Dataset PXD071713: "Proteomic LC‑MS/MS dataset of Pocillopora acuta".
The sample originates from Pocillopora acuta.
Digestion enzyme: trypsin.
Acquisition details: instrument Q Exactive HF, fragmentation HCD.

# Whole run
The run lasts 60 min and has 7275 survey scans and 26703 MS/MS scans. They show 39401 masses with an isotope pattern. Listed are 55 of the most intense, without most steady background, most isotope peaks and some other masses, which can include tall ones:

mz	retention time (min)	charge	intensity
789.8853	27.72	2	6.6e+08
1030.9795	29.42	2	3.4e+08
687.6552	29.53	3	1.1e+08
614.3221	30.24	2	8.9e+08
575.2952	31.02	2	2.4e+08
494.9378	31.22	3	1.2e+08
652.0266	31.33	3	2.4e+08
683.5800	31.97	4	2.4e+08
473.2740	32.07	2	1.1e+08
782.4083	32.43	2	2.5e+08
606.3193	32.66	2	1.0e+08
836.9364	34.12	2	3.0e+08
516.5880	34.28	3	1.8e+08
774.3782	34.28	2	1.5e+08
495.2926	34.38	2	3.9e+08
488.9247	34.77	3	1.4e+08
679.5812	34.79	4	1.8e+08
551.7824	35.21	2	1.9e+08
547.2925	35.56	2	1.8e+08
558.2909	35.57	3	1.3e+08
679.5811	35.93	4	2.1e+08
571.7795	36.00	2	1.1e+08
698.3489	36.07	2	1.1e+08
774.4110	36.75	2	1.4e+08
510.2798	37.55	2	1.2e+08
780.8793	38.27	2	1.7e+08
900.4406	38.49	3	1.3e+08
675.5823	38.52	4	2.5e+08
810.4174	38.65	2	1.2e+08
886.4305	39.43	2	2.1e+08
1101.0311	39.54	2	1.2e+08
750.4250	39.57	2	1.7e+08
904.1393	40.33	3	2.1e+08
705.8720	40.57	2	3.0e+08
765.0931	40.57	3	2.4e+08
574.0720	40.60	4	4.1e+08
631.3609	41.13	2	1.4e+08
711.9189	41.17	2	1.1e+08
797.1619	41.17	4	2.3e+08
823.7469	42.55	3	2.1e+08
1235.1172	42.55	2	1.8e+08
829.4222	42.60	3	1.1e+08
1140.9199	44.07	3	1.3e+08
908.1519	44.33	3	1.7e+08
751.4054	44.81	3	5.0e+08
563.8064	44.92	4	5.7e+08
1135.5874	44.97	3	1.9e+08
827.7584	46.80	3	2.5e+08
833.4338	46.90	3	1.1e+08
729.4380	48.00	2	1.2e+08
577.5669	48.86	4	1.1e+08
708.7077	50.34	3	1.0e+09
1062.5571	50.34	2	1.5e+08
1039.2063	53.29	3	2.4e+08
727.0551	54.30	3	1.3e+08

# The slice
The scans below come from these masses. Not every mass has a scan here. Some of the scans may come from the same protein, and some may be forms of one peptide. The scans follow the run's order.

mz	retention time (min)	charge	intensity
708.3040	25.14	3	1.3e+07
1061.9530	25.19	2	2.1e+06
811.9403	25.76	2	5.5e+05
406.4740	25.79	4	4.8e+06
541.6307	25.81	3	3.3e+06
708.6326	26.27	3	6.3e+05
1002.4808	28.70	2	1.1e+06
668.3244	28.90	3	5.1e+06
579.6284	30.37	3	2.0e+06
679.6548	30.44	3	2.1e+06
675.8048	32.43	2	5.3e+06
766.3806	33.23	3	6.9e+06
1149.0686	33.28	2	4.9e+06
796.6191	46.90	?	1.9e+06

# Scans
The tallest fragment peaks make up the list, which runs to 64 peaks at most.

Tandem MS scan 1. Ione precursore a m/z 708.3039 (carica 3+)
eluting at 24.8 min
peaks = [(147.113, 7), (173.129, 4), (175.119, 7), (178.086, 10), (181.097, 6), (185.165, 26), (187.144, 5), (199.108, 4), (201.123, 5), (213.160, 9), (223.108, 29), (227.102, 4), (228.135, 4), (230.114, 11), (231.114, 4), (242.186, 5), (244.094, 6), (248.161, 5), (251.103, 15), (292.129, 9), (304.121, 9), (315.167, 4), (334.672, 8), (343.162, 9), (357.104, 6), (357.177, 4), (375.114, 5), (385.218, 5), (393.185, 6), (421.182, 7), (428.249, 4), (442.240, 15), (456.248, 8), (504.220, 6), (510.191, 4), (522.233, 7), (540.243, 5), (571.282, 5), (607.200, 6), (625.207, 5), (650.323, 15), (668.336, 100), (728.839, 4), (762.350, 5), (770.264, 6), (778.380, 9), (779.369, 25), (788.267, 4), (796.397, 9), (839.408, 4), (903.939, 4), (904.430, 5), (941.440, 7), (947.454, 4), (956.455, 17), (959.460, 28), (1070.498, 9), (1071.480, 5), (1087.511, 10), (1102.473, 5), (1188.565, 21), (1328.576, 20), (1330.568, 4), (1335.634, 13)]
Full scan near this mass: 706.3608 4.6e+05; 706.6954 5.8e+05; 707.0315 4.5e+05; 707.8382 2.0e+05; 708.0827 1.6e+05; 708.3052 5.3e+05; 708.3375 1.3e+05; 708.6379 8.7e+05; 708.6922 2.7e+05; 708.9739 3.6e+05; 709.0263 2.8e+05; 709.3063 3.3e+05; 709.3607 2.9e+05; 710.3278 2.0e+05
Best match: YSDDGSYFTQYQPEGHTK, near certain
From: a variant or close relative of F5/8 type C domain-containing protein (PMEA_00001637, A0AAU9WC68, Pocillopora meandrina)
Marked peaks:
m/z 147.11: y1
m/z 248.16: y2
m/z 385.22: y3
m/z 442.24: y4
m/z 571.28: y5
m/z 668.34: y6
m/z 334.67: y6++
m/z 796.40: y7
m/z 959.46: y8
m/z 1087.51: y9
m/z 1188.57: y10
m/z 1335.63: y11
m/z 251.10: b2
m/z 625.21: b6
m/z 788.27: b7
m/z 650.32: y6-H2O
m/z 778.38: y7-H2O
m/z 779.37: y7-NH3
m/z 941.44: y8-H2O
m/z 1070.50: y9-NH3
m/z 607.20: b6-H2O
m/z 770.26: b7-H2O
m/z 223.11: a2
m/z 199.11: int(PE-CO)
m/z 227.10: int(PE)
m/z 230.11: int(TQ)
m/z 292.13: int(QY)
m/z 375.11: int(SDDG)
m/z 421.18: int(PEGH)
m/z 522.23: int(PEGHT)
m/z 540.24: int(YFTQ)
m/z 231.11: int(TQ) M+1

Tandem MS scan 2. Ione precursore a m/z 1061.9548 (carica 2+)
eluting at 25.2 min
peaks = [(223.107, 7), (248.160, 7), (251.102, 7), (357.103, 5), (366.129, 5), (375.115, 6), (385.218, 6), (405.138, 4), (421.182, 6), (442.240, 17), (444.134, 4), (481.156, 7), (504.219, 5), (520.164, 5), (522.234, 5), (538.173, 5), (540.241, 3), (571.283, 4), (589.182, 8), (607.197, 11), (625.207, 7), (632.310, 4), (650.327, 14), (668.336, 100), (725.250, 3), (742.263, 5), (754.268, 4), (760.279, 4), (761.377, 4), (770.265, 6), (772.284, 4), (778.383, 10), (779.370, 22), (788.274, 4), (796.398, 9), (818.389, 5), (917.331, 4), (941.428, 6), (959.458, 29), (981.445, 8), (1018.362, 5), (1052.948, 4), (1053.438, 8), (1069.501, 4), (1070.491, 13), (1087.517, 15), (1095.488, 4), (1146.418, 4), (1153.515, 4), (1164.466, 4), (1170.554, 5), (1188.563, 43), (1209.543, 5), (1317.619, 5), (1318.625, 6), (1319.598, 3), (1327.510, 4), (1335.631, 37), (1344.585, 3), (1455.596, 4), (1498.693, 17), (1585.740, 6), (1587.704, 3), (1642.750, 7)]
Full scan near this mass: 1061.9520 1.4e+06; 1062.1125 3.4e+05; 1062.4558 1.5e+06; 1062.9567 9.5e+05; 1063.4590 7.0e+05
Same neutral mass as scan 1, at another charge and at about the same time. Shared peaks include scan 1's y4, y5, y6, y7, y8, y9, y10 and y11.
Best match: YSDDGSYFTQYQPEGHTK, near certain
From: a variant or close relative of F5/8 type C domain-containing protein (PMEA_00001637, A0AAU9WC68, Pocillopora meandrina)
Marked peaks:
m/z 248.16: y2
m/z 385.22: y3
m/z 442.24: y4
m/z 571.28: y5
m/z 668.34: y6
m/z 796.40: y7
m/z 959.46: y8
m/z 1087.52: y9
m/z 1188.56: y10
m/z 1335.63: y11
m/z 1498.69: y12
m/z 1585.74: y13
m/z 1642.75: y14
m/z 251.10: b2
m/z 366.13: b3
m/z 481.16: b4
m/z 538.17: b5
m/z 625.21: b6
m/z 788.27: b7
m/z 1327.51: b11
m/z 650.33: y6-H2O
m/z 778.38: y7-H2O
m/z 779.37: y7-NH3
m/z 1069.50: y9-H2O
m/z 1070.49: y9-NH3
m/z 1170.55: y10-H2O
m/z 1317.62: y11-H2O
m/z 520.16: b5-H2O
m/z 607.20: b6-H2O
m/z 770.27: b7-H2O
m/z 917.33: b8-H2O
m/z 223.11: a2
m/z 760.28: a7
m/z 1052.95: precursor-H2O++
m/z 1053.44: precursor-NH3++
m/z 375.12: int(SDDG)
m/z 421.18: int(PEGH)
m/z 522.23: int(PEGHT)
m/z 540.24: int(YFTQ)
m/z 1318.63: y11-H2O M+1

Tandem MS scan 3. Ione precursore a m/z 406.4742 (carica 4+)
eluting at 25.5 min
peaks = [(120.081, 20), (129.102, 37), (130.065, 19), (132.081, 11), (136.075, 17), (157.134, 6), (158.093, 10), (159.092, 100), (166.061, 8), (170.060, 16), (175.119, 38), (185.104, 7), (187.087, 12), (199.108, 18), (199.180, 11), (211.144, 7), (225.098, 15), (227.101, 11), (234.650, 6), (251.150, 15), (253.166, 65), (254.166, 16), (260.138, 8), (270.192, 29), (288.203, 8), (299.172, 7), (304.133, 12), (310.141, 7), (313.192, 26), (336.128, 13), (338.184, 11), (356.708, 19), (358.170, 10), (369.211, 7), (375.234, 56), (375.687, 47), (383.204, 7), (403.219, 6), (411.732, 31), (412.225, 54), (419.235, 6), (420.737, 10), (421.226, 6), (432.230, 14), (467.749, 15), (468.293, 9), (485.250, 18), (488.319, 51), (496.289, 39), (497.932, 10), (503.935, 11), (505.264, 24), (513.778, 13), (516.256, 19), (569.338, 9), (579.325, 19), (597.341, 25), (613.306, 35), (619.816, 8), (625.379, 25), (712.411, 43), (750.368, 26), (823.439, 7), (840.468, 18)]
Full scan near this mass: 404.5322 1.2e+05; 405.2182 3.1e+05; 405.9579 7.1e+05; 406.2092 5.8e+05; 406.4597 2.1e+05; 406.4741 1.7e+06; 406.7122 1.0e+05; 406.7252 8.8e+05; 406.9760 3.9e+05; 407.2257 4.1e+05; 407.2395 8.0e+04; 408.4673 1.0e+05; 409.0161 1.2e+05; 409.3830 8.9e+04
Best match: IRPETWQSHISLR, near certain
From: a variant or close relative of F5/8 type C domain-containing protein (PMEA_00001637, A0AAU9WC68, Pocillopora meandrina)
Marked peaks:
m/z 175.12: y1
m/z 288.20: y2
m/z 375.23: y3
m/z 488.32: y4
m/z 625.38: y5
m/z 313.19: y5++
m/z 712.41: y6
m/z 356.71: y6++
m/z 840.47: y7
m/z 420.74: y7++
m/z 513.78: y8++
m/z 503.94: y12+++
m/z 270.19: b2
m/z 496.29: b4
m/z 597.34: b5
m/z 299.17: b5++
m/z 158.09: y1-NH3
m/z 823.44: y7-NH3
m/z 411.73: y7-H2O++
m/z 412.23: y7-NH3++
m/z 505.26: y8-NH3++
m/z 619.82: y10-H2O++
m/z 253.17: b2-NH3
m/z 579.33: b5-H2O
m/z 383.20: b6-H2O++
m/z 468.29: a4
m/z 569.34: a5
m/z 199.11: int(PE-CO)
m/z 225.10: int(SH)
m/z 227.10: int(PE)
m/z 251.15: int(HI)
m/z 338.18: int(SHI)
m/z 159.09: imm(W)

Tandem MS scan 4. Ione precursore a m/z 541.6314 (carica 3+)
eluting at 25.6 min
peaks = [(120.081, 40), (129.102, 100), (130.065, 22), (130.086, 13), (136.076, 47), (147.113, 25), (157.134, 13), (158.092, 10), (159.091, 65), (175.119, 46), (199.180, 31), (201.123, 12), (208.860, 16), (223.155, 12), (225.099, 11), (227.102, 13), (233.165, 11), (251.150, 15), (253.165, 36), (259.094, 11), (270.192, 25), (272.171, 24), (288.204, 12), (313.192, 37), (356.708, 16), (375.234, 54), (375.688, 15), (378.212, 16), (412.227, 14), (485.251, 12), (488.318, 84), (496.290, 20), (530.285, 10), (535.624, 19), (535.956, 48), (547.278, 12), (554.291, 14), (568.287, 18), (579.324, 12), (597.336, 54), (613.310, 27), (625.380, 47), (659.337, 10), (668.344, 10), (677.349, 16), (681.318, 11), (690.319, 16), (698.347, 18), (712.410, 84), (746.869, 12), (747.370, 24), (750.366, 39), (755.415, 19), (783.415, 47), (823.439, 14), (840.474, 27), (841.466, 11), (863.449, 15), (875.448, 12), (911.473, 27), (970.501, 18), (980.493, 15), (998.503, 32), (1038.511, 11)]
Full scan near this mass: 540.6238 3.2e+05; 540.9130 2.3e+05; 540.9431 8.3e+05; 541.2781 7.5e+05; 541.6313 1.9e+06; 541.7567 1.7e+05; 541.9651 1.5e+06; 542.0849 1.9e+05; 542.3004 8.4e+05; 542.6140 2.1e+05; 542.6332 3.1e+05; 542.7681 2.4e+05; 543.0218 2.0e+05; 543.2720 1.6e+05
The same neutral mass as scan 3, in a different charge state and at about the same time. Recurring here: that scan's y2, y3, y4, y5, y5++, y6, y6++ and y7.
Best match: IRPETWQSHISLR, near certain
From: a variant or close relative of F5/8 type C domain-containing protein (PMEA_00001637, A0AAU9WC68, Pocillopora meandrina)
Marked peaks:
m/z 175.12: y1
m/z 288.20: y2
m/z 375.23: y3
m/z 488.32: y4
m/z 625.38: y5
m/z 313.19: y5++
m/z 712.41: y6
m/z 356.71: y6++
m/z 840.47: y7
m/z 677.35: y11++
m/z 270.19: b2
m/z 496.29: b4
m/z 597.34: b5
m/z 783.42: b6
m/z 911.47: b7
m/z 998.50: b8
m/z 568.29: b9++
m/z 668.34: b11++
m/z 158.09: y1-NH3
m/z 823.44: y7-NH3
m/z 412.23: y7-NH3++
m/z 253.17: b2-NH3
m/z 579.32: b5-H2O
m/z 980.49: b8-H2O
m/z 659.34: b11-H2O++
m/z 755.42: a6
m/z 535.62: precursor-H2O+++
m/z 535.96: precursor-NH3+++
m/z 201.12: int(IS)
m/z 223.16: int(HI-CO)
m/z 225.10: int(SH)
m/z 227.10: int(PE)
m/z 251.15: int(HI)
m/z 159.09: imm(W)
Probable co-eluting peptide: KLDESNALHQFYR [z=3] - y3 485.25, y4 613.31, y5 750.37, y6 863.45

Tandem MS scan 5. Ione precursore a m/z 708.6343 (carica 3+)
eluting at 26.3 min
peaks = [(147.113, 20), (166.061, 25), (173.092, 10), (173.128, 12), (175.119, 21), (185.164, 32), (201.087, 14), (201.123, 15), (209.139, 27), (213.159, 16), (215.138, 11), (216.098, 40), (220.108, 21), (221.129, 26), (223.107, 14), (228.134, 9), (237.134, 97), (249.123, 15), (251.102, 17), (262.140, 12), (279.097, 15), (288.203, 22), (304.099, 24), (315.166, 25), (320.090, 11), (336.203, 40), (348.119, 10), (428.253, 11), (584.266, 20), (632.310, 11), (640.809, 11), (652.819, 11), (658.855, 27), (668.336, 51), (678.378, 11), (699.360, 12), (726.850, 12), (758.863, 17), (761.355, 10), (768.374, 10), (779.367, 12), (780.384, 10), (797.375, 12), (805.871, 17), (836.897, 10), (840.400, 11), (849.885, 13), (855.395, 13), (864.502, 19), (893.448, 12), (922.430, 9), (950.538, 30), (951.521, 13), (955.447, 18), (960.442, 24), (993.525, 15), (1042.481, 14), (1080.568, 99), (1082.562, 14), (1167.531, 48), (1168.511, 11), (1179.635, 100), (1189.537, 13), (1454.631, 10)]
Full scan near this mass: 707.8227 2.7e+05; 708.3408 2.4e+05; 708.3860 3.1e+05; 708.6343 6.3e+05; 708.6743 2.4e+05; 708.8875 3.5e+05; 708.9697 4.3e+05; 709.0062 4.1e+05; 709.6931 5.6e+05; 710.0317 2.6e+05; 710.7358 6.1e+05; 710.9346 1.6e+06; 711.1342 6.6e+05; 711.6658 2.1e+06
Compared with scan 2, this peptide measures about 0.99 Da heavier. The peaks in common include that scan's b2 and y6. Shifted by that mass: that scan's y7 to 797.38, y8 to 960.44, y10 to 1189.54.
Best match: YSDDGSYFTQYQ(+0.98)PEGHTK, very likely
From: a variant or close relative of F5/8 type C domain-containing protein (PMEA_00001637, A0AAU9WC68, Pocillopora meandrina)
Marked peaks:
m/z 147.11: y1
m/z 668.34: y6
m/z 797.38: y7
m/z 960.44: y8
m/z 1189.54: y10
m/z 251.10: b2
m/z 779.37: y7-H2O
m/z 348.12: b3-H2O
m/z 223.11: a2

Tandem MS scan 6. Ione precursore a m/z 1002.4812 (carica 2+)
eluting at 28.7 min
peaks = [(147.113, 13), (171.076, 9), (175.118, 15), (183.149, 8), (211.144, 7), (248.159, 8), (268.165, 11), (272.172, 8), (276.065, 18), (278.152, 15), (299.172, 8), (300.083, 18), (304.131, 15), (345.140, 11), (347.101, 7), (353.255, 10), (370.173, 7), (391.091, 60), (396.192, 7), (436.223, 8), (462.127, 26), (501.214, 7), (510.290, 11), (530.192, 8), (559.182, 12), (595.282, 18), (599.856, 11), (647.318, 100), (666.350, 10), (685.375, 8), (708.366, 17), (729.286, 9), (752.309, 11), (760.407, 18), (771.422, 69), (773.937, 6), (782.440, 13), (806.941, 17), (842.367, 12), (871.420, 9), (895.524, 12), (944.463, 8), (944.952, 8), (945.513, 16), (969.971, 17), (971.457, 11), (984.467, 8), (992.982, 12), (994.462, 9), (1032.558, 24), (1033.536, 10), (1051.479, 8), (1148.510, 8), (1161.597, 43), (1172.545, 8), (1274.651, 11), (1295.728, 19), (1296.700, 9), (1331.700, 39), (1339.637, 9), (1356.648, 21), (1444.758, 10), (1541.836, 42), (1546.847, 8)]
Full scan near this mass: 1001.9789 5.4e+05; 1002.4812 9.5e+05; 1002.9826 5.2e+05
Best match: DC(+57.02)DAPLGIESGKIPNSAMK isolated at M+1, near certain
From: F5/8 type C domain-containing protein (PMEA_00001637, A0AAU9WC68, Pocillopora meandrina)
Marked peaks:
m/z 147.11: y1
m/z 278.15: y2
m/z 436.22: y4
m/z 647.32: y6
m/z 760.41: y7
m/z 945.51: y9
m/z 1032.56: y10
m/z 1161.60: y11
m/z 1331.70: y13
m/z 666.35: y13++
m/z 1541.84: y15
m/z 771.42: y15++
m/z 806.94: y16++
m/z 944.46: y18++
m/z 276.07: b2
m/z 391.09: b3
m/z 462.13: b4
m/z 559.18: b5
m/z 729.29: b7
m/z 842.37: b8
m/z 1356.65: b13
m/z 992.98: precursor-H2O++
m/z 183.15: int(PL-CO)
m/z 211.14: int(PL)
m/z 268.17: int(PLG)
m/z 347.10: int(C(+57.02)DA)
m/z 370.17: int(PNSA)
m/z 501.21: int(PNSAM)
m/z 510.29: int(PLGIE)

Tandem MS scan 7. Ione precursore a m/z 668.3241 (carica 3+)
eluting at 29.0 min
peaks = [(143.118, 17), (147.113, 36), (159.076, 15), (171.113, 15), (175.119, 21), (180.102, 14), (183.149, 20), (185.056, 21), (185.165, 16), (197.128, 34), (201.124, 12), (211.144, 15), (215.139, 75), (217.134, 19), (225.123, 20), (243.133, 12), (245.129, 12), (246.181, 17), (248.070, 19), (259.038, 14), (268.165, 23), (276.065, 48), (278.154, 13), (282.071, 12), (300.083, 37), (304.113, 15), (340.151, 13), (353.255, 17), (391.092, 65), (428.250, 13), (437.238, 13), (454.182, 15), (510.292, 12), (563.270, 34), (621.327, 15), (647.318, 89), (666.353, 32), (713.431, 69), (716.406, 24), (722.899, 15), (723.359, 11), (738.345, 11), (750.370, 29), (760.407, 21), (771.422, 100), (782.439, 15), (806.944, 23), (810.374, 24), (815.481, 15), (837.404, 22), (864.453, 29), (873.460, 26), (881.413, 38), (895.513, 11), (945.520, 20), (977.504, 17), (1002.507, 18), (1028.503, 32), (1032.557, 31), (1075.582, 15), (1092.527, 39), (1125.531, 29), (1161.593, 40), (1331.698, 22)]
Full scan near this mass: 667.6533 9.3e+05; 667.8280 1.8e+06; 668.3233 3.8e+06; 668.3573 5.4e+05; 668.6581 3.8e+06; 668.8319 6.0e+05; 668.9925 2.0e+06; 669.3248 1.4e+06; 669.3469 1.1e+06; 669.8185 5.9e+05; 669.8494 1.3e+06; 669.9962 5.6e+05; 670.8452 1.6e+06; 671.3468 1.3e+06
Best match: DC(+57.02)DAPLGIESGKIPNSAMK, near certain
From: F5/8 type C domain-containing protein (PMEA_00001637, A0AAU9WC68, Pocillopora meandrina)
Marked peaks:
m/z 147.11: y1
m/z 278.15: y2
m/z 647.32: y6
m/z 760.41: y7
m/z 945.52: y9
m/z 1032.56: y10
m/z 1161.59: y11
m/z 1331.70: y13
m/z 666.35: y13++
m/z 722.90: y14++
m/z 771.42: y15++
m/z 806.94: y16++
m/z 864.45: y17++
m/z 276.07: b2
m/z 391.09: b3
m/z 248.07: a2
m/z 268.17: int(PLG)
m/z 510.29: int(PLGIE)

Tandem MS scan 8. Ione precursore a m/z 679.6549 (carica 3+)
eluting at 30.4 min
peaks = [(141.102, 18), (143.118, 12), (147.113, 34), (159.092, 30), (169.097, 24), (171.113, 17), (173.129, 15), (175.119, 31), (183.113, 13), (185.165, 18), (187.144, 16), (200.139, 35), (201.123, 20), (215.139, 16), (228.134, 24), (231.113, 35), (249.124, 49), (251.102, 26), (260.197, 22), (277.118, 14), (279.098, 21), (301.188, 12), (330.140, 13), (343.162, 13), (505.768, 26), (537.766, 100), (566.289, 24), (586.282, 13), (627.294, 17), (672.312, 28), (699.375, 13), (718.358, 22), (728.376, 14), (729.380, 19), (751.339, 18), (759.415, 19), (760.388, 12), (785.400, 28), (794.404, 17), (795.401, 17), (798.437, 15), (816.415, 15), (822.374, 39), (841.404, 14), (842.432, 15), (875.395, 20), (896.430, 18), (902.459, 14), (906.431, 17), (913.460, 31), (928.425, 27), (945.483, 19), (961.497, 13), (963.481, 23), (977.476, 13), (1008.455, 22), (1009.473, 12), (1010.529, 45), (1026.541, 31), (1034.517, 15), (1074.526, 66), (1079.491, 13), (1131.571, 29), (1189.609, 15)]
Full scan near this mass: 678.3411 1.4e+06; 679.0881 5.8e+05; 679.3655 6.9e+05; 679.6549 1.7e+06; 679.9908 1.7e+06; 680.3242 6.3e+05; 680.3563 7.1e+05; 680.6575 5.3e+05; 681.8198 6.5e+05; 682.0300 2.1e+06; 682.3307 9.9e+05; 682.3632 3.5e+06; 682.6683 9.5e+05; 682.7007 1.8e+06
Best match: EFAGNTNNYLQIC(+57.02)HDLK, near certain
From: a variant or close relative of F5/8 type C domain-containing protein (PMEA_00001637, A0AAU9WC68, Pocillopora meandrina)
Marked peaks:
m/z 147.11: y1
m/z 260.20: y2
m/z 672.31: y5
m/z 785.40: y6
m/z 913.46: y7
m/z 1026.54: y8
m/z 1189.61: y9
m/z 277.12: b2
m/z 896.43: y7-NH3
m/z 330.14: b3-H2O
m/z 249.12: a2

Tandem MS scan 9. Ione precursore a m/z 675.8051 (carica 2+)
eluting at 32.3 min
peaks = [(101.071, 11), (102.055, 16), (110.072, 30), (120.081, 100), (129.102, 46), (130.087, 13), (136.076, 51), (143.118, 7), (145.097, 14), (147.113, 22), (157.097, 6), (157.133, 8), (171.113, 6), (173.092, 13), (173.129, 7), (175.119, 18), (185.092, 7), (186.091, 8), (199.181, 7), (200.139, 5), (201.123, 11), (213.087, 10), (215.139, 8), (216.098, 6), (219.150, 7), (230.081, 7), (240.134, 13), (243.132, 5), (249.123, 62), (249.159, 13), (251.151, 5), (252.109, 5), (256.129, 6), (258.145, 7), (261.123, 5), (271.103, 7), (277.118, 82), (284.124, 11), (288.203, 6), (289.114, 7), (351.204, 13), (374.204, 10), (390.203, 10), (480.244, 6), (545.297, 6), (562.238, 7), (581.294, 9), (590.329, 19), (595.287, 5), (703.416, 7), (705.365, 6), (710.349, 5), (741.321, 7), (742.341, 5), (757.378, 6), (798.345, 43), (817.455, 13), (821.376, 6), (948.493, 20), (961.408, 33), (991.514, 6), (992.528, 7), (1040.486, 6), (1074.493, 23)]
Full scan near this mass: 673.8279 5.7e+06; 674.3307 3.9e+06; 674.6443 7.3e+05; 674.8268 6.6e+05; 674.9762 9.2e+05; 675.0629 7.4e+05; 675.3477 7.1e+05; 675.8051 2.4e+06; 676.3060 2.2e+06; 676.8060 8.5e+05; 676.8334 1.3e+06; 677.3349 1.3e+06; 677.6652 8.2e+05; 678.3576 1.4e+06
Best match: FELYGC(+57.02)TEGFK, near certain
From: a variant or close relative of F5/8 type C domain-containing protein (PMEA_00001637, A0AAU9WC68, Pocillopora meandrina)
Marked peaks:
m/z 147.11: y1
m/z 351.20: y3
m/z 480.24: y4
m/z 581.29: y5
m/z 741.32: y6
m/z 798.35: y7
m/z 961.41: y8
m/z 1074.49: y9
m/z 277.12: b2
m/z 390.20: b3
m/z 129.10: y1-H2O
m/z 130.09: y1-NH3
m/z 249.12: a2
m/z 215.14: int(EL-CO)
m/z 243.13: int(EL)
m/z 102.06: imm(E)
m/z 120.08: imm(F)
m/z 136.08: imm(Y)

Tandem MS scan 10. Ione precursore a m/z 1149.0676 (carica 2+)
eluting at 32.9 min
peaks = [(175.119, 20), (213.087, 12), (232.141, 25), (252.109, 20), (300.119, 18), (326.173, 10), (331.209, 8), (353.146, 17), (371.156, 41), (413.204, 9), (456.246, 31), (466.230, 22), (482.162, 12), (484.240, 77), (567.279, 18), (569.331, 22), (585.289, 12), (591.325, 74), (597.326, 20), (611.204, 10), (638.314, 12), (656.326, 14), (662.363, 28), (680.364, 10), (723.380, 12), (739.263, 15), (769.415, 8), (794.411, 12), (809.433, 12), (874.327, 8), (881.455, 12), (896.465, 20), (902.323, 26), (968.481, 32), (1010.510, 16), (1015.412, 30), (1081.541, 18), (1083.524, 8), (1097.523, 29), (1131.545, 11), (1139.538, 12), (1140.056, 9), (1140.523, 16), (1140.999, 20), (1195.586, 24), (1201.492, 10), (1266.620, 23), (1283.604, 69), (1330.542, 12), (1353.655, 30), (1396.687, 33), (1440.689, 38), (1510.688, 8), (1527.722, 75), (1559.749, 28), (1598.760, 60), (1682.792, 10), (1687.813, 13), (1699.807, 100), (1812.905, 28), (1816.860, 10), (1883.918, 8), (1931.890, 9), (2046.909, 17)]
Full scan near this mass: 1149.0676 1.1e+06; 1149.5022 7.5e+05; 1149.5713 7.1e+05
Best match: IPDSAITASSSANANSFAPYVGR isolated at M+1, very likely
From: F5/8 type C domain-containing protein (PMEA_00001637, A0AAU9WC68, Pocillopora meandrina)
Marked peaks:
m/z 175.12: y1
m/z 232.14: y2
m/z 331.21: y3
m/z 591.33: y5
m/z 662.36: y6
m/z 809.43: y7
m/z 896.47: y8
m/z 1010.51: y9
m/z 1081.54: y10
m/z 1195.59: y11
m/z 1266.62: y12
m/z 1353.66: y13
m/z 1440.69: y14
m/z 1527.72: y15
m/z 1598.76: y16
m/z 1699.81: y17
m/z 1812.91: y18
m/z 1883.92: y19
m/z 326.17: b3
m/z 413.20: b4
m/z 484.24: b5
m/z 597.33: b6
m/z 769.42: b8
m/z 1510.69: y15-NH3
m/z 1682.79: y17-NH3
m/z 466.23: b5-H2O
m/z 680.36: b7-H2O
m/z 1083.52: b12-H2O
m/z 456.25: a5
m/z 569.33: a6
m/z 1140.06: precursor-NH3++
m/z 213.09: int(PD)
m/z 300.12: int(PDS)
m/z 371.16: int(PDSA)
m/z 585.29: int(PDSAIT)

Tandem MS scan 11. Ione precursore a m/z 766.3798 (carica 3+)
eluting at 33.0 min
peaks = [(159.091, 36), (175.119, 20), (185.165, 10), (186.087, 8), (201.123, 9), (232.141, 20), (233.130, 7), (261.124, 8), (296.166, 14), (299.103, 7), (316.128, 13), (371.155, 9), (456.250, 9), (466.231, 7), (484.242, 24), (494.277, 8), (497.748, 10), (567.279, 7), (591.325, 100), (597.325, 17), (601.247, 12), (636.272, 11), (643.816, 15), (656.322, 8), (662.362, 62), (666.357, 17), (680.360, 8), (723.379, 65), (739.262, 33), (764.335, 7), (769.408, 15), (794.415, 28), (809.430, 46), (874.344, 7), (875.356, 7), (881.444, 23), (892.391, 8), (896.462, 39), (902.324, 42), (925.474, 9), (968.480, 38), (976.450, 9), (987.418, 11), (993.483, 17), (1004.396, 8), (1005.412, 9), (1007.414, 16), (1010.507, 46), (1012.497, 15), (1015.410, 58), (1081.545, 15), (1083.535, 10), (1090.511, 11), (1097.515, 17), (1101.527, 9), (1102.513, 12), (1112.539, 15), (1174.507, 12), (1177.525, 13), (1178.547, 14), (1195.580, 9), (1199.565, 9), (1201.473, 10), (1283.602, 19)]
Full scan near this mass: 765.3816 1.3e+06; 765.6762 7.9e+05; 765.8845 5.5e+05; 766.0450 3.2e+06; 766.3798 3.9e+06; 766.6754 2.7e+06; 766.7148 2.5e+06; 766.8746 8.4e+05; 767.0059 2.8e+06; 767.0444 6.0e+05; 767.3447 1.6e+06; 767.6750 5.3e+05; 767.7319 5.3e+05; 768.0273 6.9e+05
Best match: IPDSAITASSSANANSFAPYVGR isolated at M+1, very likely
From: F5/8 type C domain-containing protein (PMEA_00001637, A0AAU9WC68, Pocillopora meandrina)
Marked peaks:
m/z 175.12: y1
m/z 232.14: y2
m/z 494.28: y4
m/z 591.33: y5
m/z 296.17: y5++
m/z 662.36: y6
m/z 809.43: y7
m/z 896.46: y8
m/z 1010.51: y9
m/z 1081.55: y10
m/z 1195.58: y11
m/z 484.24: b5
m/z 597.33: b6
m/z 769.41: b8
m/z 993.48: y9-NH3
m/z 466.23: b5-H2O
m/z 680.36: b7-H2O
m/z 1012.50: b11-H2O
m/z 1083.54: b12-H2O
m/z 186.09: int(AN)
m/z 233.13: int(PY-CO)
m/z 261.12: int(PY)
m/z 371.16: int(PDSA)

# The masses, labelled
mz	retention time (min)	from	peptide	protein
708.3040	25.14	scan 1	YSDDGSYFTQYQPEGHTK	a variant or close relative of F5/8 type C domain-containing protein (A0AAU9WC68)
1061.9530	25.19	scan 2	YSDDGSYFTQYQPEGHTK	a variant or close relative of F5/8 type C domain-containing protein (A0AAU9WC68)
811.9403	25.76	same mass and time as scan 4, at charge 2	IRPETWQSHISLR	a variant or close relative of F5/8 type C domain-containing protein (A0AAU9WC68)
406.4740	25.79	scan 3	IRPETWQSHISLR	a variant or close relative of F5/8 type C domain-containing protein (A0AAU9WC68)
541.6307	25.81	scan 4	IRPETWQSHISLR	a variant or close relative of F5/8 type C domain-containing protein (A0AAU9WC68)
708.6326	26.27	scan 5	YSDDGSYFTQYQ(+0.98)PEGHTK	a variant or close relative of F5/8 type C domain-containing protein (A0AAU9WC68)
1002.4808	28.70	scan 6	DC(+57.02)DAPLGIESGKIPNSAMK isolated at M+1	F5/8 type C domain-containing protein (A0AAU9WC68)
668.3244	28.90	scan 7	DC(+57.02)DAPLGIESGKIPNSAMK	F5/8 type C domain-containing protein (A0AAU9WC68)
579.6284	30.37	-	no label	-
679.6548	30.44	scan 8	EFAGNTNNYLQIC(+57.02)HDLK	a variant or close relative of F5/8 type C domain-containing protein (A0AAU9WC68)
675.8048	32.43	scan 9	FELYGC(+57.02)TEGFK	a variant or close relative of F5/8 type C domain-containing protein (A0AAU9WC68)
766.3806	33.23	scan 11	IPDSAITASSSANANSFAPYVGR isolated at M+1	F5/8 type C domain-containing protein (A0AAU9WC68)
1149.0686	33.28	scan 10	IPDSAITASSSANANSFAPYVGR isolated at M+1	F5/8 type C domain-containing protein (A0AAU9WC68)
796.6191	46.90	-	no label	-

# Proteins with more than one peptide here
- Scans 1, 2, 3, 4, 5, 6, 7, 8, 9, 10 and 11: 6 peptides of F5/8 type C domain-containing protein (PMEA_00001637, A0AAU9WC68, Pocillopora meandrina) or of its close relatives.